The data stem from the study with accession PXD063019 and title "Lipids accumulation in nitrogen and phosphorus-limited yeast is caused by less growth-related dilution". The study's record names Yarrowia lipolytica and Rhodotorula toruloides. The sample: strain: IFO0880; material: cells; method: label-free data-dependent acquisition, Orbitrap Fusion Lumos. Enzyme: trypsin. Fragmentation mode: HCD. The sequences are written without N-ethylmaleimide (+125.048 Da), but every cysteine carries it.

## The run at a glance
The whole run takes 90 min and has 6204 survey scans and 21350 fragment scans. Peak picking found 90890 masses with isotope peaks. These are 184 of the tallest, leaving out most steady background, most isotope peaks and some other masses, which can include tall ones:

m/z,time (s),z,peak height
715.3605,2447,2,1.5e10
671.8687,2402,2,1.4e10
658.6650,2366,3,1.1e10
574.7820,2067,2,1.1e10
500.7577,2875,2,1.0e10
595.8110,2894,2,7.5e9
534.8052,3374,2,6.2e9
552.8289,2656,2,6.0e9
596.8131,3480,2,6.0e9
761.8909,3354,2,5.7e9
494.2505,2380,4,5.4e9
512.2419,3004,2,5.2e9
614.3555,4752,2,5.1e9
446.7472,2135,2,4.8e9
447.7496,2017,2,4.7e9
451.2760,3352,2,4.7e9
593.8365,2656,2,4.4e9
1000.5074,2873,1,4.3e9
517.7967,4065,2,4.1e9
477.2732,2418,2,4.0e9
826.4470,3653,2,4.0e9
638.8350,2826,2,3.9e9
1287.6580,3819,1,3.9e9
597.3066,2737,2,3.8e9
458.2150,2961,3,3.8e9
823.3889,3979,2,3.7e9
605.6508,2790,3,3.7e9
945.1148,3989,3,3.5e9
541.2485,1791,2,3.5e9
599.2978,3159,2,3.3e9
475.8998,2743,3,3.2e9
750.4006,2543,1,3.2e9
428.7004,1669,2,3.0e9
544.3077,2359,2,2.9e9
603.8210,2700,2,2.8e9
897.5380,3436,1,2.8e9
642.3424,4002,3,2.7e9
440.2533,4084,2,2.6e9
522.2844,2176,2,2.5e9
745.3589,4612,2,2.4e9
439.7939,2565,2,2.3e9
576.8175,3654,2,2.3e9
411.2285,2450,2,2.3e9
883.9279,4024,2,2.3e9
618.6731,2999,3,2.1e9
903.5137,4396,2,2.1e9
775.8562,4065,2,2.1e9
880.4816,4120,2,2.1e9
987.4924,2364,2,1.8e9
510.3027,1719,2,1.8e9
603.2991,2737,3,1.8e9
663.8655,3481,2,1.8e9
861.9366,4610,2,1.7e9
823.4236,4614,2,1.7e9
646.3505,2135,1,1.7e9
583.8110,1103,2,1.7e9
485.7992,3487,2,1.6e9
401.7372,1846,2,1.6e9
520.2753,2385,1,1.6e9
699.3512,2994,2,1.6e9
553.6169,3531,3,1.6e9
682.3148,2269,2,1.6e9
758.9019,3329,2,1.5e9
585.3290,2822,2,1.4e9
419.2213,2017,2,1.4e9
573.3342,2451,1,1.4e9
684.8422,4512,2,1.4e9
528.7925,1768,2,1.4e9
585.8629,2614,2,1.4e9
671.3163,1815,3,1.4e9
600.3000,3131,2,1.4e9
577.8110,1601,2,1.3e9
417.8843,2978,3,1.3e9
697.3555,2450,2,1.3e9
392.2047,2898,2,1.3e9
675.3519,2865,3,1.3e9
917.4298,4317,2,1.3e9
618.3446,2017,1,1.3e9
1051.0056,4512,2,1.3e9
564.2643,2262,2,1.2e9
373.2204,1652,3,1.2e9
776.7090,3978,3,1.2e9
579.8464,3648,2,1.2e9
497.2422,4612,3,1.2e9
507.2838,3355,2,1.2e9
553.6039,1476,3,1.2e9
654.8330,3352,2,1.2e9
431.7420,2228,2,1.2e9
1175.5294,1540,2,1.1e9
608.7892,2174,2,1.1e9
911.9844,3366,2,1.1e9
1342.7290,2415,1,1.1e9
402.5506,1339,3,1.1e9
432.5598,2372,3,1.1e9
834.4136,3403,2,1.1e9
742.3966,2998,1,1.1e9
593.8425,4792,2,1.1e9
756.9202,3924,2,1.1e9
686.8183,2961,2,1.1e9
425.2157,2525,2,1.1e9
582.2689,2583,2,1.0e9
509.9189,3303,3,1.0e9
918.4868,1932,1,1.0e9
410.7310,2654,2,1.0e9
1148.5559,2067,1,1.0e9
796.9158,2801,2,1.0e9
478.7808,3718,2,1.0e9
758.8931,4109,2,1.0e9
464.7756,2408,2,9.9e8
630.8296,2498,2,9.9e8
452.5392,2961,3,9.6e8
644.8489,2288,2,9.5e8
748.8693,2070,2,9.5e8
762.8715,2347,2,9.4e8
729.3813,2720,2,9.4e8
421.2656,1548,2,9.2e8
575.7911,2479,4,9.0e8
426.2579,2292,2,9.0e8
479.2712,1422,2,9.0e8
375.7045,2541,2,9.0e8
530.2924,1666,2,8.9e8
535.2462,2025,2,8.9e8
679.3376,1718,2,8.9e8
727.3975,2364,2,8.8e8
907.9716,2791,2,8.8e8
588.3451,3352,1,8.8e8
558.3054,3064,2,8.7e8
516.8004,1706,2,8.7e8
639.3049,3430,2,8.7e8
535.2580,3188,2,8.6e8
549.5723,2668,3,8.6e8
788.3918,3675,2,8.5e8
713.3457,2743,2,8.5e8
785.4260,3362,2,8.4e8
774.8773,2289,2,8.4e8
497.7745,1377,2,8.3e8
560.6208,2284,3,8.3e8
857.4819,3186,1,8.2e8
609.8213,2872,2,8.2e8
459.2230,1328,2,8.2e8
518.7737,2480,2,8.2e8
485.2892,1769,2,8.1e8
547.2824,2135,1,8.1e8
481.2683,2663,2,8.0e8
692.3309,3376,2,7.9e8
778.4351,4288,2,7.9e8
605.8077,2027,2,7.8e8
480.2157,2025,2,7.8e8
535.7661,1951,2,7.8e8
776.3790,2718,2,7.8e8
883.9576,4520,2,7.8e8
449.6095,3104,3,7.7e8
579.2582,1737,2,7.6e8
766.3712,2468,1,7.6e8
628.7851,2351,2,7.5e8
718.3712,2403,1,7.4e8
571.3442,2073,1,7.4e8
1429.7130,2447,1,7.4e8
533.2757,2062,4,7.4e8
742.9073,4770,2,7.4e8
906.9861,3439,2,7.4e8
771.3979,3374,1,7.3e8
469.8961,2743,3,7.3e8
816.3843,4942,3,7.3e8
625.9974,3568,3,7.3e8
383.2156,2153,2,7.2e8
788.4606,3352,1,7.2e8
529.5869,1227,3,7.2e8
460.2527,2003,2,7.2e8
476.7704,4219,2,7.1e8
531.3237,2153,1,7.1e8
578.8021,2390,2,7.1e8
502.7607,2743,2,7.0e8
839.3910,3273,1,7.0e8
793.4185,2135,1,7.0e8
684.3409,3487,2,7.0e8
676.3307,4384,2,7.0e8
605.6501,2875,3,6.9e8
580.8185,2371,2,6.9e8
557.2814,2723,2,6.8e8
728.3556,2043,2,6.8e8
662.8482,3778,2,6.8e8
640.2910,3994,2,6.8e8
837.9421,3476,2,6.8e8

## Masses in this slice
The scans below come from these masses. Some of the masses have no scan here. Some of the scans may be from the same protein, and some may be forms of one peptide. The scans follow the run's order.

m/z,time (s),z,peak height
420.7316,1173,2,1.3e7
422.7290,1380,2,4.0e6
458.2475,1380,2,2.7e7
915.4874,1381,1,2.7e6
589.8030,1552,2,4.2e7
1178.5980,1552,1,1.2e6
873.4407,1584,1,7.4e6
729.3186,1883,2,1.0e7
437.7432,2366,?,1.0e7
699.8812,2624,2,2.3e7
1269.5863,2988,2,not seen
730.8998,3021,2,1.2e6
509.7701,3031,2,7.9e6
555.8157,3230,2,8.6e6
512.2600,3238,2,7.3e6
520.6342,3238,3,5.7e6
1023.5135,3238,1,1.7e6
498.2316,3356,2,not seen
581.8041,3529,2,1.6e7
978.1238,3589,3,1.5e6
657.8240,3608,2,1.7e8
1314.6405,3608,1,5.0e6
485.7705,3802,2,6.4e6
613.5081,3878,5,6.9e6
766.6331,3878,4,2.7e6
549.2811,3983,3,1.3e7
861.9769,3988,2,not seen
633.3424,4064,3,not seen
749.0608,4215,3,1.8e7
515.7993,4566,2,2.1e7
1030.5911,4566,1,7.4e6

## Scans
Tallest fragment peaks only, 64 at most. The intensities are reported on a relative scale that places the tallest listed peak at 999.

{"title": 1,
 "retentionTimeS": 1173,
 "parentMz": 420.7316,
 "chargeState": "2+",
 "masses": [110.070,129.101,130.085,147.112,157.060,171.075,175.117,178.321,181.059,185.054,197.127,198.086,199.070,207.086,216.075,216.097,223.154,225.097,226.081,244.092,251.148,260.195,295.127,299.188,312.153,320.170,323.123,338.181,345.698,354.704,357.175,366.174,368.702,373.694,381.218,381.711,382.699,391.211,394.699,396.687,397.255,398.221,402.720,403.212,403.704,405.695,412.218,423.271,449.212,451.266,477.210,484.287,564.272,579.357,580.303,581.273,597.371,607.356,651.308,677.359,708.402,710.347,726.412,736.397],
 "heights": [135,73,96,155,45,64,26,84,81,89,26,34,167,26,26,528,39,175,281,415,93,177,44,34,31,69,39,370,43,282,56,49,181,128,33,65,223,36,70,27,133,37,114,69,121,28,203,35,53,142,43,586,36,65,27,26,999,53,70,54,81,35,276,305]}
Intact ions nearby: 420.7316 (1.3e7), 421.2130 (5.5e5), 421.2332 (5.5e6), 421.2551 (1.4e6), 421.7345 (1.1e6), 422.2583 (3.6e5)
Suggested sequence: NELSHLK
Estimated probability: 99%
Source protein: BY PROTMAP: gi|472581323|gb|EMS19067.1| Set and Cytidine deaminase-like domain containing protein [Rhodosporidium toruloides NP11] gi|647399877|emb|CDR44858.1| RHTO0S10e01926g1_1 [Rhodosporidium to... (FGENESH: predicted gene_6.320, A0A0K3CG34)
Fragment matches:
| m/z | ion |
|---|---|
| 110.070 | imm H |
| 129.101 | y(1)-H2O |
| 130.085 | y(1)-NH3 |
| 147.112 | y(1) |
| 207.086 | SH-H2O internal |
| 216.097 | a(2) |
| 223.154 | HL-CO internal |
| 225.097 | SH internal |
| 226.081 | b(2)-H2O |
| 244.092 | b(2) |
| 251.148 | HL internal |
| 260.195 | y(2) |
| 299.188 | y(5) 2+ |
| 320.170 | LSH-H2O internal |
| 338.181 | LSH internal |
| 354.704 | y(6)-H2O 2+ |
| 357.175 | b(3) |
| 397.255 | y(3) |
| 412.218 | p-NH3 2+ |
| 451.266 | LSHL internal |
| 484.287 | y(4) |
| 579.357 | y(5)-H2O |
| 581.273 | b(5) |
| 597.371 | y(5) |
| 708.402 | y(6)-H2O |
| 726.412 | y(6) |

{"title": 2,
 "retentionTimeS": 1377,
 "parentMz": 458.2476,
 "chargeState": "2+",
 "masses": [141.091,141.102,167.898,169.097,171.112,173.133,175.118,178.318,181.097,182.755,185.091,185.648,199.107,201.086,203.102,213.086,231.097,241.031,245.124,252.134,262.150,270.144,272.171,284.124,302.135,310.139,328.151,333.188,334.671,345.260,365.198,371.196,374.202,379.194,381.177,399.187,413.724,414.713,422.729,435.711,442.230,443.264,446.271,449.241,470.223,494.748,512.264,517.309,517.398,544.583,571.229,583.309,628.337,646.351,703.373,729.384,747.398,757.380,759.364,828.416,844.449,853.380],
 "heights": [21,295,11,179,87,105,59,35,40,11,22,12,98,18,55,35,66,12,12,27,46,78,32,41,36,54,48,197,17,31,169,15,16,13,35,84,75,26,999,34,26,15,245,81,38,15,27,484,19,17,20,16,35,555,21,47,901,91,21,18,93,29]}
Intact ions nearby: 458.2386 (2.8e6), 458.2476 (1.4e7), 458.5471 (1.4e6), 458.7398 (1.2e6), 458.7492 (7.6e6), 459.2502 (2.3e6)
Suggested sequence: APTEALASR
Estimated probability: 99%
Source protein: RHTO0S12e03158g1_1 (RHTO0S_12e03158g, A0A061B8T5)
Fragment matches:
| m/z | ion |
|---|---|
| 141.102 | a(2) |
| 169.097 | b(2) |
| 171.112 | PT-CO internal |
| 175.118 | y(1) |
| 181.097 | PT-H2O internal |
| 199.107 | PT internal |
| 201.086 | EA internal |
| 203.102 | TE-CO internal |
| 213.086 | TE-H2O internal |
| 231.097 | TE internal |
| 245.124 | y(2)-NH3 |
| 252.134 | b(3)-H2O |
| 262.150 | y(2) |
| 270.144 | b(3) |
| 284.124 | TEA-H2O internal |
| 302.135 | TEA internal |
| 310.139 | PTE-H2O internal |
| 328.151 | PTE internal |
| 333.188 | y(3) |
| 365.198 | y(7)-H2O 2+ |
| 374.202 | y(7) 2+ |
| 381.177 | b(4)-H2O |
| 399.187 | b(4) |
| 413.724 | y(8)-H2O 2+ |
| 422.729 | y(8) 2+ |
| 442.230 | a(5) |
| 446.271 | y(4) |
| 449.241 | p-H2O 2+ |
| 470.223 | b(5) |
| 517.309 | y(5) |
| 583.309 | b(6) |
| 628.337 | y(6)-H2O |
| 646.351 | y(6) |
| 729.384 | y(7)-H2O |
| 747.398 | y(7) |
| 844.449 | y(8) |

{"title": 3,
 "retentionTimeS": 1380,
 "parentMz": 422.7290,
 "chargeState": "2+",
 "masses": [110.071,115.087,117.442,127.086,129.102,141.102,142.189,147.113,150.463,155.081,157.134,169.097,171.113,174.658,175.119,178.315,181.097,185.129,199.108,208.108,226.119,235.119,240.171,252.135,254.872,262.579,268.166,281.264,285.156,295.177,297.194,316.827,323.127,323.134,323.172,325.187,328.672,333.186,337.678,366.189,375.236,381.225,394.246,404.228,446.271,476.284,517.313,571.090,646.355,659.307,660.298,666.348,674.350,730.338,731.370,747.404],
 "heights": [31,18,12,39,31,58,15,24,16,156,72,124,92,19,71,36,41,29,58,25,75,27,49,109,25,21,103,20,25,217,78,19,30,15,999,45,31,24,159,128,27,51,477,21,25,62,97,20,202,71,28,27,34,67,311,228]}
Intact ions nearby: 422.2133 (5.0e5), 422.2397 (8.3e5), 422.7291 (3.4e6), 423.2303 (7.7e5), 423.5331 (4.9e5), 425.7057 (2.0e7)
Against scan 2, the neutral mass is about 71.04 Da lighter. The two peak together, so the shorter may have broken off the longer in the ion source. Recurring here: that scan's y(1), y(3), y(4), y(5), y(6) and y(7). Moved by the same mass: scan 2's b(3) to 199.108 (b(2) here).
Suggested sequence: PTEALASR
Estimated probability: 99%
Source protein: RHTO0S12e03158g1_1 (RHTO0S_12e03158g, A0A061B8T5)
Fragment matches:
| m/z | ion |
|---|---|
| 171.113 | a(2) |
| 175.119 | y(1) |
| 181.097 | b(2)-H2O |
| 199.108 | b(2) |
| 333.186 | y(3) |
| 446.271 | y(4) |
| 517.313 | y(5) |
| 646.355 | y(6) |
| 747.404 | y(7) |

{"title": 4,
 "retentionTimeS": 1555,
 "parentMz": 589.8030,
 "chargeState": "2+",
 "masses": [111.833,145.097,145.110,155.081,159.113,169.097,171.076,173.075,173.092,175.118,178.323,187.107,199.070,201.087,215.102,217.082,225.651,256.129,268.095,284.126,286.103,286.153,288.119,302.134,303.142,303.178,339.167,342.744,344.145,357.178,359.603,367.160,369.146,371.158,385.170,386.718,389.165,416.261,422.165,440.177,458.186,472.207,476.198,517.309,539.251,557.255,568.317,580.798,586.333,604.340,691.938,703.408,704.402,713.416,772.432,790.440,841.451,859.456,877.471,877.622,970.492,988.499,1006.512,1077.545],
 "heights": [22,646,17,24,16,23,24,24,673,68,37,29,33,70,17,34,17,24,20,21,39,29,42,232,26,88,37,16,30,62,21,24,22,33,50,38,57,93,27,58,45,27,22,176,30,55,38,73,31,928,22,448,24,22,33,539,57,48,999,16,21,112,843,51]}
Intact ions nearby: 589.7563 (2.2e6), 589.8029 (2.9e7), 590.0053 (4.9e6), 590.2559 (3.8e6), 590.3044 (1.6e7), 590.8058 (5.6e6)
Suggested sequence: TAESSVSTLQR
Estimated probability: 99%
Source protein: BY PROTMAP: gi|472581761|gb|EMS19476.1| anucleate primary sterigmata protein b [Rhodosporidium toruloides NP11] gi|647402497|emb|CDR48730.1| RHTO0S20e00122g1_1 [Rhodosporidium toruloides] (FGENESH: predicted gene_15.2, A0A0K3CQX1)
Fragment matches:
| m/z | ion |
|---|---|
| 145.097 | a(2) |
| 155.081 | b(2)-H2O |
| 159.113 | SV-CO internal |
| 169.097 | SV-H2O internal |
| 173.092 | b(2) |
| 175.118 | y(1) |
| 187.107 | SV internal |
| 199.070 | ES-H2O internal |
| 201.087 | AE internal |
| 217.082 | ES internal |
| 284.126 | b(3)-H2O |
| 286.153 | y(2)-NH3 |
| 288.119 | AES internal |
| 302.134 | b(3) |
| 303.178 | y(2) |
| 371.158 | b(4)-H2O |
| 386.718 | y(7)-H2O 2+ |
| 389.165 | b(4) |
| 416.261 | y(3) |
| 458.186 | b(5)-H2O |
| 476.198 | b(5) |
| 517.309 | y(4) |
| 557.255 | b(6)-H2O |
| 580.798 | p-H2O 2+ |
| 586.333 | y(5)-H2O |
| 604.340 | y(5) |
| 703.408 | y(6) |
| 772.432 | y(7)-H2O |
| 790.440 | y(7) |
| 859.456 | y(8)-H2O |
| 877.471 | y(8) |
| 988.499 | y(9)-H2O |
| 1006.512 | y(9) |
| 1077.545 | y(10) |

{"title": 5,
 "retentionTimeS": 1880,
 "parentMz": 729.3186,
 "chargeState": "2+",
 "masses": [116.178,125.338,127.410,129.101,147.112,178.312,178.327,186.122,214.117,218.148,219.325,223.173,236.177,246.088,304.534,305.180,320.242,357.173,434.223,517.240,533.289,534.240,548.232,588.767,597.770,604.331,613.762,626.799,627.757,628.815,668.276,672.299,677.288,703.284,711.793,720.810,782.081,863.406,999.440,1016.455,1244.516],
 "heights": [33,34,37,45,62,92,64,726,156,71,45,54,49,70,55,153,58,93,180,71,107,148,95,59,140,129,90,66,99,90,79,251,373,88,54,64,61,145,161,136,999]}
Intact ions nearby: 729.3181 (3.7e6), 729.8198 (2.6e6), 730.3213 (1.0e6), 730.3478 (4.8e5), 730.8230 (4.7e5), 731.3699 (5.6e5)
Suggested sequence: NVCHGSDSVESAK
Estimated probability: 99%
Source protein: Nucleoside diphosphate kinase (YALI1_F12874g, A0A1D8NMQ6, Yarrowia lipolytica)
Fragment matches:
| m/z | ion |
|---|---|
| 129.101 | y(1)-H2O |
| 147.112 | y(1) |
| 186.122 | a(2) |
| 214.117 | b(2) |
| 218.148 | y(2) |
| 305.180 | y(3) |
| 434.223 | y(4) |
| 533.289 | y(5) |
| 613.762 | y(11)-H2O 2+ |
| 672.299 | y(12) 2+ |
| 720.810 | p-NH3 2+ |
| 999.440 | y(10)-NH3 |
| 1016.455 | y(10) |
| 1244.516 | y(11) |

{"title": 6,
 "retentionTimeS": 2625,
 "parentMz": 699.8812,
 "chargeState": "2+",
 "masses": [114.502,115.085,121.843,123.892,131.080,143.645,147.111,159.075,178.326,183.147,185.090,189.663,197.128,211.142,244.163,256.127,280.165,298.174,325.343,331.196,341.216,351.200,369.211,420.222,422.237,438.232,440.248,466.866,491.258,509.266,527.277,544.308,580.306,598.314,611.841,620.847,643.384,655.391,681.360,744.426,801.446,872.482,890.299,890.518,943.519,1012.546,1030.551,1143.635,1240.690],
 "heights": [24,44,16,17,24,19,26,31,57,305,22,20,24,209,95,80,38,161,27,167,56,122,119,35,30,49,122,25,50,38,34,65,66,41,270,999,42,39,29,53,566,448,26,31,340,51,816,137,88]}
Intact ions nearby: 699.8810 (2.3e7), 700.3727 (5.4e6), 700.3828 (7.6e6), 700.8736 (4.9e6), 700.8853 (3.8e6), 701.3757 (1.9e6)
Suggested sequence: SAPLSAAGTVNVSPK
Estimated probability: 99%
Source protein: Pyridoxamine 5'-phosphate oxidase putative domain-containing protein (AAT19DRAFT_11086, A0A2S9ZX68)
Fragment matches:
| m/z | ion |
|---|---|
| 131.080 | a(2) |
| 147.111 | y(1) |
| 159.075 | b(2) |
| 183.147 | PL-CO internal |
| 185.090 | SP internal |
| 211.142 | PL internal |
| 244.163 | y(2) |
| 256.127 | b(3) |
| 280.165 | PLS-H2O internal |
| 298.174 | PLS internal |
| 331.196 | y(3) |
| 341.216 | a(4) |
| 351.200 | b(4)-H2O |
| 369.211 | b(4) |
| 438.232 | b(5)-H2O |
| 440.248 | PLSAA internal |
| 509.266 | b(6)-H2O |
| 527.277 | b(6) |
| 544.308 | y(5) |
| 580.306 | b(7)-H2O |
| 598.314 | b(7) |
| 611.841 | y(13)-H2O 2+ |
| 620.847 | y(13) 2+ |
| 643.384 | y(6) |
| 744.426 | y(7) |
| 801.446 | y(8) |
| 872.482 | y(9) |
| 943.519 | y(10) |
| 1012.546 | y(11)-H2O |
| 1030.551 | y(11) |
| 1143.635 | y(12) |
| 1240.690 | y(13) |

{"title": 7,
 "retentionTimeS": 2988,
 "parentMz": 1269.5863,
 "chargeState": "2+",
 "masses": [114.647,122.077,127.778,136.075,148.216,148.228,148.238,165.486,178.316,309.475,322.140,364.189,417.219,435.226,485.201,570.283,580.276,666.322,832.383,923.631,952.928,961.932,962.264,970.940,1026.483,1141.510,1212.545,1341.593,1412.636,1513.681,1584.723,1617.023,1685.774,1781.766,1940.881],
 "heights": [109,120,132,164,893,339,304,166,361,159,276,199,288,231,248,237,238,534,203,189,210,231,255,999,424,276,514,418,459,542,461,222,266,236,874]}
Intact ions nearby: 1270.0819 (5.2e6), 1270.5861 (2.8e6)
Suggested sequence: LYSYAPASTATAEADSTTAGPSSYR
Estimated probability: 85%
Other contenders: none of these 15%
Source protein: Probable cytosolic iron-sulfur protein assembly protein 1 (FGENESH: predicted gene_3.421, A0A0K3C8P4)
Fragment matches:
| m/z | ion |
|---|---|
| 136.075 | imm Y |
| 322.140 | SYA internal |
| 364.189 | b(3) |
| 485.201 | YSYA internal |
| 580.276 | b(5)-H2O |
| 666.322 | y(6) |
| 961.932 | y(20)-H2O 2+ |
| 970.940 | y(20) 2+ |
| 1026.483 | y(10) |
| 1141.510 | y(11) |
| 1212.545 | y(12) |
| 1341.593 | y(13) |
| 1412.636 | y(14) |
| 1513.681 | y(15) |
| 1584.723 | y(16) |
| 1685.774 | y(17) |
| 1940.881 | y(20) |

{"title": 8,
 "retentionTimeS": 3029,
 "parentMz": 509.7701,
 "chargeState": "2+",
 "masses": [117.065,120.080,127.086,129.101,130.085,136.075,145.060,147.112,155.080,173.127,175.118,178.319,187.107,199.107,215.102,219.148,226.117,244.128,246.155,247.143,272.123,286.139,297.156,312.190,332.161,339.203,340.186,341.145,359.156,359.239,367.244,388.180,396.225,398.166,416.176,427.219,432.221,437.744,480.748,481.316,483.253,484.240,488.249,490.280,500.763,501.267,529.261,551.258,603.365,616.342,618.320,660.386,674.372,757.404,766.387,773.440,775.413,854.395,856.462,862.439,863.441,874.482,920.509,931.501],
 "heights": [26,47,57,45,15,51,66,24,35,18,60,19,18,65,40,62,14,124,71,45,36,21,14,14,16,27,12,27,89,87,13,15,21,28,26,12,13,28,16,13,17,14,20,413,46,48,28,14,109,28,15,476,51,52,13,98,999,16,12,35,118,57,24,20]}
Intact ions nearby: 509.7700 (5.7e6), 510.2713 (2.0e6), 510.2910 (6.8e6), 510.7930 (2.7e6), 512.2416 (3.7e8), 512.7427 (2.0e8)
Suggested sequence: SGVDGIMIAR
Estimated probability: 99%
Source protein: tRNA-dihydrouridine(47) synthase [NAD(P)(+)] (RHTO0S_20e02168g, A0A061BLI0)
Fragment matches:
| m/z | ion |
|---|---|
| 117.065 | a(2) |
| 145.060 | b(2) |
| 175.118 | y(1) |
| 187.107 | VD-CO internal |
| 215.102 | VD internal |
| 226.117 | b(3)-H2O |
| 244.128 | b(3) |
| 246.155 | y(2) |
| 272.123 | GVD internal |
| 286.139 | DGI internal |
| 341.145 | b(4)-H2O |
| 359.156 | b(4) |
| 359.239 | y(3) |
| 388.180 | a(5) |
| 398.166 | b(5)-H2O |
| 416.176 | b(5) |
| 437.744 | y(8) 2+ |
| 490.280 | y(4) |
| 500.763 | p-H2O 2+ |
| 501.267 | a(6) |
| 529.261 | b(6) |
| 603.365 | y(5) |
| 660.386 | y(6) |
| 757.404 | y(7)-H2O |
| 775.413 | y(7) |
| 856.462 | y(8)-H2O |
| 874.482 | y(8) |
| 931.501 | y(9) |

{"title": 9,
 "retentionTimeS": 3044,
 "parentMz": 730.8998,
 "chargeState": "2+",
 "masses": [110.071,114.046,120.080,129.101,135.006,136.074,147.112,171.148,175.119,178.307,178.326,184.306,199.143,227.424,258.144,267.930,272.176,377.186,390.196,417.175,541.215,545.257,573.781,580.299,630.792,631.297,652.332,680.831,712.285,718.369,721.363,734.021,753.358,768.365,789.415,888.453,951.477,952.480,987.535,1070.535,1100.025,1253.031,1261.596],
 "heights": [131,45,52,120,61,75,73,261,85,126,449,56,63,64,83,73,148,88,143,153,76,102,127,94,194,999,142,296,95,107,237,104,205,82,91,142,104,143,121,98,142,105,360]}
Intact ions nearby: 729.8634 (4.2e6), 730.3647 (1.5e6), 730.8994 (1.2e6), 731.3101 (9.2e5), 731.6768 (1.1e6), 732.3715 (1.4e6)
Suggested sequence: no reliable match

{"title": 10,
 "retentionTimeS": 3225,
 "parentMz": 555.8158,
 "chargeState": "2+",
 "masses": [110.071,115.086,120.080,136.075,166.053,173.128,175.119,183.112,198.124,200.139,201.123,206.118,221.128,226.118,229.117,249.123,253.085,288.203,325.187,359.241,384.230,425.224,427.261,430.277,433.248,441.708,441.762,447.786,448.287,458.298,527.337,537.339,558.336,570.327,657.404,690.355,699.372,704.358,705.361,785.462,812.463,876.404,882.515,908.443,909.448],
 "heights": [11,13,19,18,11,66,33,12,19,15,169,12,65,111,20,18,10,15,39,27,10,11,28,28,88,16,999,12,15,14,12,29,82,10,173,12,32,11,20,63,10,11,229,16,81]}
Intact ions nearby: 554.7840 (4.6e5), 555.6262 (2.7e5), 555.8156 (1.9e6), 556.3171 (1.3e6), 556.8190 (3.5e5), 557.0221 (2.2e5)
Suggested sequence: DIPQVQAALR
Estimated probability: 99%
Source protein: V-type proton ATPase subunit a (AAT19DRAFT_15309, A0A2T0A6V0)
Fragment matches:
| m/z | ion |
|---|---|
| 175.119 | y(1) |
| 198.124 | PQ-CO internal |
| 201.123 | a(2) |
| 226.118 | PQ internal |
| 229.117 | b(2) |
| 288.203 | y(2) |
| 325.187 | PQV internal |
| 359.241 | y(3) |
| 430.277 | y(4) |
| 433.248 | y(8)-NH3 2+ |
| 441.762 | y(8) 2+ |
| 558.336 | y(5) |
| 657.404 | y(6) |
| 785.462 | y(7) |
| 882.515 | y(8) |

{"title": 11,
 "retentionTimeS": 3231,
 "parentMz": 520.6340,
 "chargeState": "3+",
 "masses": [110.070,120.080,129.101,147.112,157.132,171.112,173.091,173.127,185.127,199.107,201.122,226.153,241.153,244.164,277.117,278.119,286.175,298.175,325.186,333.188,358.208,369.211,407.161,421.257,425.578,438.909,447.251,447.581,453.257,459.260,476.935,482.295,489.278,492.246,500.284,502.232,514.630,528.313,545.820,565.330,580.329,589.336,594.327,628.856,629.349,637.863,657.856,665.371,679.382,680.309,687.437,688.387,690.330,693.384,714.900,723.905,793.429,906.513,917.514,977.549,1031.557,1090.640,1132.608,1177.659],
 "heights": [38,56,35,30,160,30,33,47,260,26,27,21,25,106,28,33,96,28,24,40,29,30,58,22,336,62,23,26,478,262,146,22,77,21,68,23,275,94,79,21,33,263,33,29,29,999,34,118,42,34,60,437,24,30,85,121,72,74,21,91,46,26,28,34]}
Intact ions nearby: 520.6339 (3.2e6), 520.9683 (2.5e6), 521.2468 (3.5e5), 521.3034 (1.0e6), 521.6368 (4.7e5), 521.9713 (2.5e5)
Suggested sequence: LATPSLALQHGLNPK
Estimated probability: 99%
Source protein: RHTO0S15e04918g1_1 (RHTO0S_15e04918g, A0A061BDI5)
Fragment matches:
| m/z | ion |
|---|---|
| 110.070 | imm H |
| 129.101 | y(1)-H2O |
| 147.112 | y(1) |
| 157.132 | a(2) |
| 171.112 | GL internal |
| 173.091 | AT internal |
| 173.127 | SL-CO internal |
| 185.127 | b(2) |
| 199.107 | TP internal |
| 201.122 | SL internal |
| 226.153 | y(2)-H2O |
| 244.164 | y(2) |
| 286.175 | b(3) |
| 298.175 | PSL internal |
| 325.186 | LNP internal |
| 333.188 | y(6) 2+ |
| 358.208 | y(3) |
| 369.211 | PSLA internal |
| 425.578 | y(12) 3+ |
| 459.260 | y(13) 3+ |
| 482.295 | PSLAL internal |
| 489.278 | y(9) 2+ |
| 514.630 | p-H2O 3+ |
| 528.313 | y(5) |
| 545.820 | y(10) 2+ |
| 565.330 | b(6)-H2O |
| 580.329 | y(11)-H2O 2+ |
| 589.336 | y(11) 2+ |
| 628.856 | y(12)-H2O 2+ |
| 629.349 | y(12)-NH3 2+ |
| 637.863 | y(12) 2+ |
| 665.371 | y(6) |
| 679.382 | y(13)-H2O 2+ |
| 688.387 | y(13) 2+ |
| 714.900 | y(14)-H2O 2+ |
| 723.905 | y(14) 2+ |
| 793.429 | y(7) |
| 906.513 | y(8) |
| 977.549 | y(9) |
| 1090.640 | y(10) |
| 1177.659 | y(11) |

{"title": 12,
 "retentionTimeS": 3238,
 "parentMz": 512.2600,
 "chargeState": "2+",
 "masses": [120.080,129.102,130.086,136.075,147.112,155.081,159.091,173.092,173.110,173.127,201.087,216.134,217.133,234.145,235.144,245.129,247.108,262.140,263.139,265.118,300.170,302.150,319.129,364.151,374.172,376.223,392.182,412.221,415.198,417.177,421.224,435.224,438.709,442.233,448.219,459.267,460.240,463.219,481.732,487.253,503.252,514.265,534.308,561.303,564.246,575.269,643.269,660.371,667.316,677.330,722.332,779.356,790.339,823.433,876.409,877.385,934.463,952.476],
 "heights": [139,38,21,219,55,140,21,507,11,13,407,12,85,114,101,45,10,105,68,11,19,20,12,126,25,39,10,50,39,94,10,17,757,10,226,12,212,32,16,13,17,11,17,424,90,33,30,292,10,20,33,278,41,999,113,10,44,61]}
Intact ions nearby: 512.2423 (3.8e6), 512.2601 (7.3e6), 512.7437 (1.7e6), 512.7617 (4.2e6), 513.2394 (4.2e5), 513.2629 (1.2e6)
Suggested sequence: AEYVLWDK
Estimated probability: 99%
Source protein: tRNA-dihydrouridine(47) synthase [NAD(P)(+)] (RHTO0S_20e02168g, A0A061BLI0)
Fragment matches:
| m/z | ion |
|---|---|
| 129.102 | y(1)-H2O |
| 130.086 | y(1)-NH3 |
| 136.075 | imm Y |
| 147.112 | y(1) |
| 159.091 | imm W |
| 173.092 | a(2) |
| 201.087 | b(2) |
| 235.144 | YV-CO internal |
| 262.140 | y(2) |
| 263.139 | YV internal |
| 300.170 | LW internal |
| 364.151 | b(3) |
| 374.172 | EYV-H2O internal |
| 376.223 | YVL internal |
| 392.182 | EYV internal |
| 412.221 | y(6) 2+ |
| 415.198 | LWD internal |
| 435.224 | a(4) |
| 448.219 | y(3) |
| 463.219 | b(4) |
| 503.252 | p-H2O 2+ |
| 514.265 | VLWD internal |
| 561.303 | y(4) |
| 660.371 | y(5) |
| 823.433 | y(6) |
| 934.463 | y(7)-H2O |
| 952.476 | y(7) |
Likely interfering peptide: FPGFDPESK (2+, m/z 512.24): y(2) 234.145, b(2) 245.129, b(3) 302.150, y(4) 460.240, b(5) 564.246, y(5) 575.269, y(6) 722.332, y(7) 779.356, b(7) 790.339, y(8) 876.409

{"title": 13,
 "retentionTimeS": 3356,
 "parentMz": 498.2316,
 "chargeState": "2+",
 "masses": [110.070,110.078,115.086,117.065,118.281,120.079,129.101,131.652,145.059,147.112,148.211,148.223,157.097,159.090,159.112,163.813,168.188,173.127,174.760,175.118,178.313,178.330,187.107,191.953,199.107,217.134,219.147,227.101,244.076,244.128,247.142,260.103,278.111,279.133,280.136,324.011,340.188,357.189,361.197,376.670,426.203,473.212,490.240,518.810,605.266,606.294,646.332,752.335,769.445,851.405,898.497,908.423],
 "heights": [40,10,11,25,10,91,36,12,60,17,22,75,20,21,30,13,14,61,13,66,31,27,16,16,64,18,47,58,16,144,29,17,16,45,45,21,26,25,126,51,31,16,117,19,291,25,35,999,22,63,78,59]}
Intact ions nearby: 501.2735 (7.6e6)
Suggested sequence: SGVFDEWR
Estimated probability: 99%
Source protein: RNA helicase (FGENESH: predicted gene_2.18, A0A0K3C806)
Fragment matches:
| m/z | ion |
|---|---|
| 117.065 | a(2) |
| 120.079 | imm F |
| 129.101 | GV-CO internal |
| 145.059 | b(2) |
| 157.097 | GV internal |
| 159.090 | imm W |
| 175.118 | y(1) |
| 219.147 | VF-CO internal |
| 244.128 | b(3) |
| 247.142 | VF internal |
| 361.197 | y(2) |
| 376.670 | y(5) 2+ |
| 426.203 | y(6) 2+ |
| 473.212 | y(3)-NH3 |
| 490.240 | y(3) |
| 605.266 | y(4) |
| 752.335 | y(5) |
| 851.405 | y(6) |
| 908.423 | y(7) |

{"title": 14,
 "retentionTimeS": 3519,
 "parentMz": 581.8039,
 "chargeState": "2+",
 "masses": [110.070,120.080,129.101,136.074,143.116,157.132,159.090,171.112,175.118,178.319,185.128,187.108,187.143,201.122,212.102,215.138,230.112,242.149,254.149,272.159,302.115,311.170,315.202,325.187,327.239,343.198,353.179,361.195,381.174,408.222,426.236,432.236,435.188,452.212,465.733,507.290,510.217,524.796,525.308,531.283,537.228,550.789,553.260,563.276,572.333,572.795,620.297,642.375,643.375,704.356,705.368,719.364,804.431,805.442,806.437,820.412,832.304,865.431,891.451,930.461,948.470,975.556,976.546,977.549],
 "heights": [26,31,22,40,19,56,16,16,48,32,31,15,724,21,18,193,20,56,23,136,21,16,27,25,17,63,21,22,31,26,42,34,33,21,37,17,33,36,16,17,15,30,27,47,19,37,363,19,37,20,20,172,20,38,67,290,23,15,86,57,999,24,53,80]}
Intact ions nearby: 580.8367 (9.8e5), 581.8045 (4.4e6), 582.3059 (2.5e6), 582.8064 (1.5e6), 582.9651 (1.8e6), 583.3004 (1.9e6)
Suggested sequence: TLGATVGMAWR
Estimated probability: 99%
Source protein: FGENESH: predicted gene_6.220 protein (FGENESH: predicted gene_6.220, A0A0K3CFU1)
Fragment matches:
| m/z | ion |
|---|---|
| 143.116 | LG-CO internal |
| 159.090 | imm W |
| 171.112 | LG internal |
| 175.118 | y(1) |
| 187.143 | a(2) |
| 201.122 | TV internal |
| 212.102 | GAT-H2O internal |
| 215.138 | b(2) |
| 230.112 | GAT internal |
| 242.149 | LGA internal |
| 254.149 | b(3)-H2O |
| 272.159 | b(3) |
| 315.202 | a(4) |
| 325.187 | b(4)-H2O |
| 343.198 | b(4) |
| 361.195 | y(2) |
| 426.236 | b(5)-H2O |
| 432.236 | y(3) |
| 465.733 | y(9)-H2O 2+ |
| 525.308 | b(6)-H2O |
| 531.283 | y(10) 2+ |
| 563.276 | y(4) |
| 572.795 | p-H2O 2+ |
| 620.297 | y(5) |
| 719.364 | y(6) |
| 820.412 | y(7) |
| 891.451 | y(8) |
| 930.461 | y(9)-H2O |
| 948.470 | y(9) |

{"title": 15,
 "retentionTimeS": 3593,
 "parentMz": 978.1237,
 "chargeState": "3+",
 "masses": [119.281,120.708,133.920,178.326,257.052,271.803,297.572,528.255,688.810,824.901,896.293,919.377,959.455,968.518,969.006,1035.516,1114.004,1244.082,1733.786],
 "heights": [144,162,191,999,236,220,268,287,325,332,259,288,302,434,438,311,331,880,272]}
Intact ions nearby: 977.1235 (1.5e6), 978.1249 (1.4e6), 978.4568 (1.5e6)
Suggested sequence: no peptide assigned

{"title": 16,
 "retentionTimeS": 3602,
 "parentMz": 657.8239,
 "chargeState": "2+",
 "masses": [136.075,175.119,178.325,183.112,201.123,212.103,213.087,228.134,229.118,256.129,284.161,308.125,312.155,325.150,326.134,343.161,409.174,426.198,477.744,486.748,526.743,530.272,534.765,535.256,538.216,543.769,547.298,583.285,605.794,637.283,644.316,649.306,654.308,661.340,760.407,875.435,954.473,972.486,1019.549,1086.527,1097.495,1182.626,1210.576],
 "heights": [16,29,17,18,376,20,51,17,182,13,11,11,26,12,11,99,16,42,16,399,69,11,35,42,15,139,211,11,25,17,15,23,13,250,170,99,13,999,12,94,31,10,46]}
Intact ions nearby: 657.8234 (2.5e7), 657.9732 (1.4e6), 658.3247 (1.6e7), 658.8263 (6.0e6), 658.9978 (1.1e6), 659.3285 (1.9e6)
Suggested sequence: DLNPDVNPFQR
Estimated probability: 99%
Source protein: V-type proton ATPase subunit a (AAT19DRAFT_15309, A0A2T0A6V0)
Fragment matches:
| m/z | ion |
|---|---|
| 175.119 | y(1) |
| 201.123 | a(2) |
| 212.103 | NP internal |
| 213.087 | PD internal |
| 228.134 | LN internal |
| 229.118 | b(2) |
| 312.155 | PDV internal |
| 325.150 | b(3)-H2O |
| 326.134 | b(3)-NH3 |
| 343.161 | b(3) |
| 426.198 | NPDV internal |
| 477.744 | y(8)-H2O 2+ |
| 486.748 | y(8) 2+ |
| 530.272 | y(4)-NH3 |
| 534.765 | y(9)-H2O 2+ |
| 535.256 | y(9)-NH3 2+ |
| 538.216 | b(5)-NH3 |
| 543.769 | y(9) 2+ |
| 547.298 | y(4) |
| 637.283 | b(6)-NH3 |
| 644.316 | y(5)-NH3 |
| 649.306 | p-NH3 2+ |
| 654.308 | b(6) |
| 661.340 | y(5) |
| 760.407 | y(6) |
| 875.435 | y(7) |
| 954.473 | y(8)-H2O |
| 972.486 | y(8) |
| 1086.527 | y(9) |

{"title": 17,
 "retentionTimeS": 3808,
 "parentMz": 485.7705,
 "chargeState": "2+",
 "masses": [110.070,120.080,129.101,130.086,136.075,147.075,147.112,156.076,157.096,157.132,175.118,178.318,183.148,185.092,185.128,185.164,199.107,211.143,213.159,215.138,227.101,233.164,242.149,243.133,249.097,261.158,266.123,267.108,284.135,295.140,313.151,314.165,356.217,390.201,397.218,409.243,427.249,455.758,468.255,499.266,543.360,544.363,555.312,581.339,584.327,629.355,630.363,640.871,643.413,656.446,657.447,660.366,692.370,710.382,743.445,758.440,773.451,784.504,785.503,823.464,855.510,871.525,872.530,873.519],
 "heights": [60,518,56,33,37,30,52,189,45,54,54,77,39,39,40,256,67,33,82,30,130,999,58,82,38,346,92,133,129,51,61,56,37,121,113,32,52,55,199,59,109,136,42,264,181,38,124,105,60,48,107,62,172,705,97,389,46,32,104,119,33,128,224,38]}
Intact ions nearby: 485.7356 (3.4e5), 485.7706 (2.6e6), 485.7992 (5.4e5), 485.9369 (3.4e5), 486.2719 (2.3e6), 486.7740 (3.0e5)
Suggested sequence: FLELAIQH
Estimated probability: 99%
Source protein: RHTO0S25e01310g1_1 (RHTO0S_25e01310g, A0A061BMV2)
Fragment matches:
| m/z | ion |
|---|---|
| 110.070 | imm H |
| 120.080 | imm F |
| 156.076 | y(1) |
| 157.132 | LA-CO internal |
| 185.128 | LA internal |
| 215.138 | LE-CO internal |
| 233.164 | a(2) |
| 242.149 | IQ internal |
| 243.133 | LE internal |
| 261.158 | b(2) |
| 266.123 | y(2)-H2O |
| 267.108 | y(2)-NH3 |
| 284.135 | y(2) |
| 356.217 | LEL internal |
| 390.201 | b(3) |
| 397.218 | y(3) |
| 468.255 | y(4) |
| 581.339 | y(5) |
| 692.370 | y(6)-H2O |
| 710.382 | y(6) |
| 823.464 | y(7) |

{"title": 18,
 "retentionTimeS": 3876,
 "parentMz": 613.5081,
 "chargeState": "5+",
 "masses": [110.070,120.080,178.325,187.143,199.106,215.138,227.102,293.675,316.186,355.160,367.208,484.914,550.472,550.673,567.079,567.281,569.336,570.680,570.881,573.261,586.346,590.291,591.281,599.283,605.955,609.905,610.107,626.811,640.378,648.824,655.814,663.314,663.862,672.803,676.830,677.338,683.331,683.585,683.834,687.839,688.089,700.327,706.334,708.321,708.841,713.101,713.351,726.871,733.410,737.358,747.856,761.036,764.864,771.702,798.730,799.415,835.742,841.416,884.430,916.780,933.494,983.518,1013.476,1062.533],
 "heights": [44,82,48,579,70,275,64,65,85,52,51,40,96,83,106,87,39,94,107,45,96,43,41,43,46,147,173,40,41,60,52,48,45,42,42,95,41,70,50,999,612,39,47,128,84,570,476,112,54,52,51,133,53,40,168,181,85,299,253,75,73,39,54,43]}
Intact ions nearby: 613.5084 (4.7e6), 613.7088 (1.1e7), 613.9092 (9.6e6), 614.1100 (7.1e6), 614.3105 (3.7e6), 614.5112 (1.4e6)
Suggested sequence: TLTPEQLAERDEEVVGPHEAEFPWRK
Estimated probability: 99%
Source protein: BY PROTMAP: gi|472581323|gb|EMS19067.1| Set and Cytidine deaminase-like domain containing protein [Rhodosporidium toruloides NP11] gi|647399877|emb|CDR44858.1| RHTO0S10e01926g1_1 [Rhodosporidium to... (FGENESH: predicted gene_6.320, A0A0K3CG34)
Fragment matches:
| m/z | ion |
|---|---|
| 110.070 | imm H |
| 120.080 | imm F |
| 187.143 | a(2) |
| 199.106 | TP internal |
| 215.138 | b(2) |
| 227.102 | PE internal |
| 293.675 | y(4) 2+ |
| 316.186 | b(3) |
| 355.160 | PEQ internal |
| 367.208 | y(5) 2+ |
| 484.914 | y(12) 3+ |
| 550.472 | y(23) 5+ |
| 550.673 | y(23) 5+ 13C |
| 570.680 | y(24) 5+ |
| 570.881 | y(24) 5+ 13C |
| 586.346 | y(4) |
| 609.905 | p-H2O 5+ |
| 610.107 | p-NH3 5+ |
| 648.824 | y(10) 2+ |
| 677.338 | y(11) 2+ |
| 683.331 | b(12)-H2O 2+ |
| 683.834 | b(12)-NH3 2+ |
| 726.871 | y(12) 2+ |
| 733.410 | y(5) |
| 737.358 | y(18) 3+ |
| 747.856 | b(13)-H2O 2+ |
| 761.036 | y(19) 3+ |
| 798.730 | y(20) 3+ |
| 841.416 | y(21) 3+ |
| 884.430 | b(16) 2+ |
| 916.780 | y(23) 3+ |
| 933.494 | y(7) |
| 983.518 | b(9) |
| 1062.533 | y(8) |

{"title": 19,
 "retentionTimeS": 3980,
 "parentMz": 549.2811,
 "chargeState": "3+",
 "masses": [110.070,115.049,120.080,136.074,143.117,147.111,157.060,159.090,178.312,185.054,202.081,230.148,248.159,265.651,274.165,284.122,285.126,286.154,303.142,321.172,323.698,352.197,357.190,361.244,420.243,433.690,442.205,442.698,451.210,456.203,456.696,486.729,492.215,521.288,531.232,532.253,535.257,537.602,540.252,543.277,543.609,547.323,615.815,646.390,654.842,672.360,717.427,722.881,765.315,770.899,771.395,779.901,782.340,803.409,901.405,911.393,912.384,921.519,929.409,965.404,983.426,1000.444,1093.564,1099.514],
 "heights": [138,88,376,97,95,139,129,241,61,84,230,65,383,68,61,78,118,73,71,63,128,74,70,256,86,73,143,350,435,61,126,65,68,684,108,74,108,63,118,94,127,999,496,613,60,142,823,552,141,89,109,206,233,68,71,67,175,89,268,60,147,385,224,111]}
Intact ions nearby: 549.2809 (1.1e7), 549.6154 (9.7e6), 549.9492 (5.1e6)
Suggested sequence: SNTLHGDGFAVWLTK
Estimated probability: 99%
Source protein: RHTO0S25e01310g1_1 (RHTO0S_25e01310g, A0A061BMV2)
Fragment matches:
| m/z | ion |
|---|---|
| 110.070 | imm H |
| 120.080 | imm F |
| 147.111 | y(1) |
| 159.090 | imm W |
| 185.054 | b(2)-NH3 |
| 202.081 | b(2) |
| 230.148 | y(2)-H2O |
| 248.159 | y(2) |
| 265.651 | y(4)-NH3 2+ |
| 274.165 | y(4) 2+ |
| 286.154 | VW internal |
| 323.698 | y(5) 2+ |
| 352.197 | TLH internal |
| 357.190 | AVW internal |
| 361.244 | y(3) |
| 456.203 | b(9)-H2O 2+ |
| 456.696 | b(9)-NH3 2+ |
| 492.215 | b(10)-NH3 2+ |
| 535.257 | b(5)-H2O |
| 543.277 | p-H2O 3+ |
| 543.609 | p-NH3 3+ |
| 547.323 | y(4) |
| 615.815 | y(11) 2+ |
| 646.390 | y(5) |
| 672.360 | y(12) 2+ |
| 717.427 | y(6) |
| 722.881 | y(13) 2+ |
| 765.315 | b(8)-NH3 |
| 770.899 | y(14)-H2O 2+ |
| 771.395 | y(14)-NH3 2+ |
| 779.901 | y(14) 2+ |
| 782.340 | b(8) |
| 911.393 | b(9)-H2O |
| 912.384 | b(9)-NH3 |
| 921.519 | y(8) |
| 929.409 | b(9) |
| 983.426 | b(10)-NH3 |
| 1000.444 | b(10) |
| 1093.564 | y(10) |
| 1099.514 | b(11) |

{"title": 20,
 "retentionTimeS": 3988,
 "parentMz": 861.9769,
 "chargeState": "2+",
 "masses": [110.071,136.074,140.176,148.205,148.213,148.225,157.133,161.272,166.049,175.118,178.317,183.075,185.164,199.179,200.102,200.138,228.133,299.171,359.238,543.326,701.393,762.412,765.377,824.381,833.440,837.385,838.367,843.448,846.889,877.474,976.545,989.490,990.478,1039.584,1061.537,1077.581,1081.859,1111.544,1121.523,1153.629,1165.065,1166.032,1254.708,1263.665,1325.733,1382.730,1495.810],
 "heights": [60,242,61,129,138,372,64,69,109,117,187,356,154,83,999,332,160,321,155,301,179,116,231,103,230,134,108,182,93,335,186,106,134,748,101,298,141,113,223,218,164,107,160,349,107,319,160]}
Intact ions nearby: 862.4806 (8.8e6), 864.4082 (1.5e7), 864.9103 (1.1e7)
Suggested sequence: NILGATNPLQSAPGTIR
Estimated probability: 99%
Source protein: Nucleoside diphosphate kinase (YALI1_F12874g, A0A1D8NMQ6, Yarrowia lipolytica)
Fragment matches:
| m/z | ion |
|---|---|
| 175.118 | y(1) |
| 200.138 | a(2) |
| 228.133 | b(2) |
| 543.326 | y(5) |
| 701.393 | y(7) |
| 877.474 | b(9)-NH3 |
| 1039.584 | y(10) |
| 1153.629 | y(11) |
| 1382.730 | y(14) |
| 1495.810 | y(15) |

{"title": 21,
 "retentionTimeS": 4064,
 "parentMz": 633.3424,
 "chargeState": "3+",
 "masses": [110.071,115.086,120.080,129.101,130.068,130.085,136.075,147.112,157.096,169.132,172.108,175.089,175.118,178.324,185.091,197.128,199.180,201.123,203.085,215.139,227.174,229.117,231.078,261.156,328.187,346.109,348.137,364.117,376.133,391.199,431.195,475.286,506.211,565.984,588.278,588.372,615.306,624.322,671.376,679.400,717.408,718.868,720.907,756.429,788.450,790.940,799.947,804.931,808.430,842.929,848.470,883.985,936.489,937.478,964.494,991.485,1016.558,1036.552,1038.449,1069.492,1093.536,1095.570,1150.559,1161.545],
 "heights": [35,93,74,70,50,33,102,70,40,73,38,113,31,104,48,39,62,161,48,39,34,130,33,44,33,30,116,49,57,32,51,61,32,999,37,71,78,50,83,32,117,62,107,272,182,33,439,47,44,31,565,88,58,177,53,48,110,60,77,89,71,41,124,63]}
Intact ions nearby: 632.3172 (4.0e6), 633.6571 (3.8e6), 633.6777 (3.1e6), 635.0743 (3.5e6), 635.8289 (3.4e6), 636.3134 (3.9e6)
Suggested sequence: MAPSAVEQALRENIQLK
Estimated probability: 90%
Source protein: BY PROTMAP: gi|472581761|gb|EMS19476.1| anucleate primary sterigmata protein b [Rhodosporidium toruloides NP11] gi|647402497|emb|CDR48730.1| RHTO0S20e00122g1_1 [Rhodosporidium toruloides] (FGENESH: predicted gene_15.2, A0A0K3CQX1)
Fragment matches:
| m/z | ion |
|---|---|
| 129.101 | y(1)-H2O |
| 130.085 | y(1)-NH3 |
| 147.112 | y(1) |
| 175.089 | a(2) |
| 203.085 | b(2) |
| 565.984 | y(15) 3+ |
| 671.376 | y(11) 2+ |
| 720.907 | y(12) 2+ |
| 756.429 | y(13) 2+ |
| 790.940 | y(14)-H2O 2+ |
| 799.947 | y(14) 2+ |
| 848.470 | y(15) 2+ |
| 883.985 | y(16) 2+ |

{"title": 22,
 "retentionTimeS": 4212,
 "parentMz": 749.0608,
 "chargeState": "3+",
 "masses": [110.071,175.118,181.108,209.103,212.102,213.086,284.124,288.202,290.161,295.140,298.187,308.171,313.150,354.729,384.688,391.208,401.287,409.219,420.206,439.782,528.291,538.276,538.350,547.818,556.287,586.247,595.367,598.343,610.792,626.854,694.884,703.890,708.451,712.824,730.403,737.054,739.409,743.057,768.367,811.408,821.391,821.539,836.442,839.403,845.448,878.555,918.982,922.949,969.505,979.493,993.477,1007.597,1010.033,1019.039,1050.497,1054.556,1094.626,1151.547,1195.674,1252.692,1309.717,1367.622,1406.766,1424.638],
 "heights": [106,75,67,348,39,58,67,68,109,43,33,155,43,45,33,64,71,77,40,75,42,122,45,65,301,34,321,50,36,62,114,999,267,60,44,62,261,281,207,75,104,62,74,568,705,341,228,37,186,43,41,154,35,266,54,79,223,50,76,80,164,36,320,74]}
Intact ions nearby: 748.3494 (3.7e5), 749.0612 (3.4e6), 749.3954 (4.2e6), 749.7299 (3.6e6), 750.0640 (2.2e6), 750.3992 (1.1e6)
Suggested sequence: HAVTFPDAPGGTSEGLLGHIIR
Estimated probability: 99%
Source protein: BY PROTMAP: gi|472584952|gb|EMS22527.1| aspartyl-tRNA synthetase [Rhodosporidium toruloides NP11] gi|647400912|emb|CDR46767.1| RHTO0S13e01376g1_1 [Rhodosporidium toruloides] (FGENESH: predicted gene_16.113, A0A0K3CV95)
Fragment matches:
| m/z | ion |
|---|---|
| 110.071 | imm H |
| 175.118 | y(1) |
| 181.108 | a(2) |
| 209.103 | b(2) |
| 212.102 | PGG internal |
| 213.086 | PD internal |
| 284.124 | PDA internal |
| 288.202 | y(2) |
| 290.161 | b(3)-H2O |
| 298.187 | y(5) 2+ |
| 308.171 | b(3) |
| 313.150 | PGGT internal |
| 354.729 | y(6) 2+ |
| 384.688 | b(7) 2+ |
| 391.208 | b(4)-H2O |
| 401.287 | y(3) |
| 409.219 | b(4) |
| 420.206 | b(8) 2+ |
| 439.782 | y(8) 2+ |
| 528.291 | a(5) |
| 538.276 | b(5)-H2O |
| 538.350 | y(4) |
| 547.818 | y(10) 2+ |
| 556.287 | b(5) |
| 595.367 | y(5) |
| 598.343 | y(11) 2+ |
| 610.792 | b(13)-H2O 2+ |
| 626.854 | y(12) 2+ |
| 694.884 | y(14)-H2O 2+ |
| 703.890 | y(14) 2+ |
| 708.451 | y(6) |
| 712.824 | b(15) 2+ |
| 730.403 | y(15)-H2O 2+ |
| 739.409 | y(15) 2+ |
| 743.057 | p-H2O 3+ |
| 768.367 | b(7) |
| 811.408 | a(8) |
| 821.391 | b(8)-H2O |
| 821.539 | y(7) |
| 836.442 | y(17)-H2O 2+ |
| 839.403 | b(8) |
| 845.448 | y(17) 2+ |
| 878.555 | y(8) |
| 918.982 | y(18) 2+ |
| 922.949 | b(19) 2+ |
| 969.505 | y(19) 2+ |
| 979.493 | b(20) 2+ |
| 993.477 | b(10) |
| 1007.597 | y(9) |
| 1010.033 | y(20)-H2O 2+ |
| 1019.039 | y(20) 2+ |
| 1050.497 | b(11) |
| 1054.556 | y(21) 2+ |
| 1094.626 | y(10) |
| 1151.547 | b(12) |
| 1195.674 | y(11) |
| 1252.692 | y(12) |
| 1309.717 | y(13) |
| 1367.622 | b(14) |
| 1406.766 | y(14) |
| 1424.638 | b(15) |

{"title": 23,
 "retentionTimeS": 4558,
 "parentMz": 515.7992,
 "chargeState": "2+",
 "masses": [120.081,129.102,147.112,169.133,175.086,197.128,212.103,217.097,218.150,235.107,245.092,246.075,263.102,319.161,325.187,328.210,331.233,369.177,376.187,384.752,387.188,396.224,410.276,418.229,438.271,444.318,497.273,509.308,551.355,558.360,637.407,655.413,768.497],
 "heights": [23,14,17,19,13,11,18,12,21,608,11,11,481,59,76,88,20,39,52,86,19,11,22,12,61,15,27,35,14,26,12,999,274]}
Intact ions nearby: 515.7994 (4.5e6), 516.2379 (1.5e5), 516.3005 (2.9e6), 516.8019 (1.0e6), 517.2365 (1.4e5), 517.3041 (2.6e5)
Suggested sequence: DFLPNLIAK
Estimated probability: 99%
Source protein: BY PROTMAP: gi|472584952|gb|EMS22527.1| aspartyl-tRNA synthetase [Rhodosporidium toruloides NP11] gi|647400912|emb|CDR46767.1| RHTO0S13e01376g1_1 [Rhodosporidium toruloides] (FGENESH: predicted gene_16.113, A0A0K3CV95)
Fragment matches:
| m/z | ion |
|---|---|
| 120.081 | imm F |
| 129.102 | y(1)-H2O |
| 147.112 | y(1) |
| 212.103 | PN internal |
| 218.150 | y(2) |
| 235.107 | a(2) |
| 245.092 | b(2)-H2O |
| 263.102 | b(2) |
| 325.187 | LPN internal |
| 328.210 | y(6) 2+ |
| 331.233 | y(3) |
| 376.187 | b(3) |
| 384.752 | y(7) 2+ |
| 438.271 | LPNL internal |
| 444.318 | y(4) |
| 509.308 | PNLIA internal |
| 558.360 | y(5) |
| 655.413 | y(6) |
| 768.497 | y(7) |

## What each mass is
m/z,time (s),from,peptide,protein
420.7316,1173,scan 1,NELSHLK,BY PROTMAP: gi|472581323|gb|EMS19067.1| Set and Cytidine deaminase-like domain containing protein [Rhodosporidium toruloides NP11] gi|647399877|emb|CDR44858.1| RHTO0S10e01926g1_1 [Rhodosporidium to... (A0A0K3CG34)
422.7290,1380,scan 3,PTEALASR,RHTO0S12e03158g1_1 (A0A061B8T5)
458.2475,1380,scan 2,APTEALASR,RHTO0S12e03158g1_1 (A0A061B8T5)
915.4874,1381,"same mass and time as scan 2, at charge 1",APTEALASR,RHTO0S12e03158g1_1 (A0A061B8T5)
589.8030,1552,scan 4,TAESSVSTLQR,BY PROTMAP: gi|472581761|gb|EMS19476.1| anucleate primary sterigmata protein b [Rhodosporidium toruloides NP11] gi|647402497|emb|CDR48730.1| RHTO0S20e00122g1_1 [Rhodosporidium toruloides] (A0A0K3CQX1)
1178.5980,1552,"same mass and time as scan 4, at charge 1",TAESSVSTLQR,BY PROTMAP: gi|472581761|gb|EMS19476.1| anucleate primary sterigmata protein b [Rhodosporidium toruloides NP11] gi|647402497|emb|CDR48730.1| RHTO0S20e00122g1_1 [Rhodosporidium toruloides] (A0A0K3CQX1)
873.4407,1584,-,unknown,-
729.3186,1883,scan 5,NVCHGSDSVESAK,Nucleoside diphosphate kinase (A0A1D8NMQ6)
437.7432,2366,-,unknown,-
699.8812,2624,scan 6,SAPLSAAGTVNVSPK,Pyridoxamine 5'-phosphate oxidase putative domain-containing protein (A0A2S9ZX68)
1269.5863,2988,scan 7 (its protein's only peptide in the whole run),LYSYAPASTATAEADSTTAGPSSYR,Probable cytosolic iron-sulfur protein assembly protein 1 (A0A0K3C8P4) (rests on one peptide)
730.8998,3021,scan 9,unknown,-
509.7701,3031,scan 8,SGVDGIMIAR,tRNA-dihydrouridine(47) synthase [NAD(P)(+)] (A0A061BLI0)
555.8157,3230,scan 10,DIPQVQAALR,V-type proton ATPase subunit a (A0A2T0A6V0)
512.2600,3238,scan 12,AEYVLWDK,tRNA-dihydrouridine(47) synthase [NAD(P)(+)] (A0A061BLI0)
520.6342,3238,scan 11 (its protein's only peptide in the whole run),LATPSLALQHGLNPK,RHTO0S15e04918g1_1 (A0A061BDI5) (rests on one peptide)
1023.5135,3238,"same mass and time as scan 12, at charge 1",AEYVLWDK,tRNA-dihydrouridine(47) synthase [NAD(P)(+)] (A0A061BLI0)
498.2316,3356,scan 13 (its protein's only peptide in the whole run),SGVFDEWR,RNA helicase (A0A0K3C806) (rests on one peptide)
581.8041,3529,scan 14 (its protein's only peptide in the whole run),TLGATVGMAWR,FGENESH: predicted gene_6.220 protein (A0A0K3CFU1) (rests on one peptide)
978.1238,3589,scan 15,unknown,-
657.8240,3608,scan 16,DLNPDVNPFQR,V-type proton ATPase subunit a (A0A2T0A6V0)
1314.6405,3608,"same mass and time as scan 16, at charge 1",DLNPDVNPFQR,V-type proton ATPase subunit a (A0A2T0A6V0)
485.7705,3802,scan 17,FLELAIQH,RHTO0S25e01310g1_1 (A0A061BMV2)
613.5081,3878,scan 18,TLTPEQLAERDEEVVGPHEAEFPWRK,BY PROTMAP: gi|472581323|gb|EMS19067.1| Set and Cytidine deaminase-like domain containing protein [Rhodosporidium toruloides NP11] gi|647399877|emb|CDR44858.1| RHTO0S10e01926g1_1 [Rhodosporidium to... (A0A0K3CG34)
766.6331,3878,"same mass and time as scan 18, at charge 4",TLTPEQLAERDEEVVGPHEAEFPWRK,BY PROTMAP: gi|472581323|gb|EMS19067.1| Set and Cytidine deaminase-like domain containing protein [Rhodosporidium toruloides NP11] gi|647399877|emb|CDR44858.1| RHTO0S10e01926g1_1 [Rhodosporidium to... (A0A0K3CG34)
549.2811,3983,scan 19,SNTLHGDGFAVWLTK,RHTO0S25e01310g1_1 (A0A061BMV2)
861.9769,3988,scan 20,NILGATNPLQSAPGTIR,Nucleoside diphosphate kinase (A0A1D8NMQ6)
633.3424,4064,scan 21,MAPSAVEQALRENIQLK,BY PROTMAP: gi|472581761|gb|EMS19476.1| anucleate primary sterigmata protein b [Rhodosporidium toruloides NP11] gi|647402497|emb|CDR48730.1| RHTO0S20e00122g1_1 [Rhodosporidium toruloides] (A0A0K3CQX1)
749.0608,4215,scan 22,HAVTFPDAPGGTSEGLLGHIIR,BY PROTMAP: gi|472584952|gb|EMS22527.1| aspartyl-tRNA synthetase [Rhodosporidium toruloides NP11] gi|647400912|emb|CDR46767.1| RHTO0S13e01376g1_1 [Rhodosporidium toruloides] (A0A0K3CV95)
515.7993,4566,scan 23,DFLPNLIAK,BY PROTMAP: gi|472584952|gb|EMS22527.1| aspartyl-tRNA synthetase [Rhodosporidium toruloides NP11] gi|647400912|emb|CDR46767.1| RHTO0S13e01376g1_1 [Rhodosporidium toruloides] (A0A0K3CV95)
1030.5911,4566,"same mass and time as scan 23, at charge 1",DFLPNLIAK,BY PROTMAP: gi|472584952|gb|EMS22527.1| aspartyl-tRNA synthetase [Rhodosporidium toruloides NP11] gi|647400912|emb|CDR46767.1| RHTO0S13e01376g1_1 [Rhodosporidium toruloides] (A0A0K3CV95)

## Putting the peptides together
- Scans 1 and 18: 2 peptides of BY PROTMAP: gi|472581323|gb|EMS19067.1| Set and Cytidine deaminase-like domain containing protein [Rhodosporidium toruloides NP11] gi|647399877|emb|CDR44858.1| RHTO0S10e01926g1_1 [Rhodosporidium to... (FGENESH: predicted gene_6.320, A0A0K3CG34). These scans cover residues 329-354 and 397-403 of its 712 residues.
- Scans 2 and 3: 2 peptides of RHTO0S12e03158g1_1 (RHTO0S_12e03158g, A0A061B8T5). These scans cover residues 220-228 of its 270 residues.
- Scans 4 and 21: 2 peptides of BY PROTMAP: gi|472581761|gb|EMS19476.1| anucleate primary sterigmata protein b [Rhodosporidium toruloides NP11] gi|647402497|emb|CDR48730.1| RHTO0S20e00122g1_1 [Rhodosporidium toruloides] (FGENESH: predicted gene_15.2, A0A0K3CQX1). These scans cover residues 264-280 and 1085-1095 of its 1194 residues.
- Scans 5 and 20: 2 peptides of Nucleoside diphosphate kinase (YALI1_F12874g, A0A1D8NMQ6, Yarrowia lipolytica). These scans cover residues 111-127 and 137-149 of its 174 residues.
- Scans 8 and 12: 2 peptides of tRNA-dihydrouridine(47) synthase [NAD(P)(+)] (RHTO0S_20e02168g, A0A061BLI0). These scans cover residues 23-30 and 675-684 of its 819 residues.
- Scans 10 and 16: 2 peptides of V-type proton ATPase subunit a (AAT19DRAFT_15309, A0A2T0A6V0). These scans cover residues 47-57 and 373-382 of its 868 residues.
- Scans 17 and 19: 2 peptides of RHTO0S25e01310g1_1 (RHTO0S_25e01310g, A0A061BMV2). These scans cover residues 131-145 and 229-236 of its 341 residues.
- Scans 22 and 23: 2 peptides of BY PROTMAP: gi|472584952|gb|EMS22527.1| aspartyl-tRNA synthetase [Rhodosporidium toruloides NP11] gi|647400912|emb|CDR46767.1| RHTO0S13e01376g1_1 [Rhodosporidium toruloides] (FGENESH: predicted gene_16.113, A0A0K3CV95). These scans cover residues 28-36 and 245-266 of its 353 residues.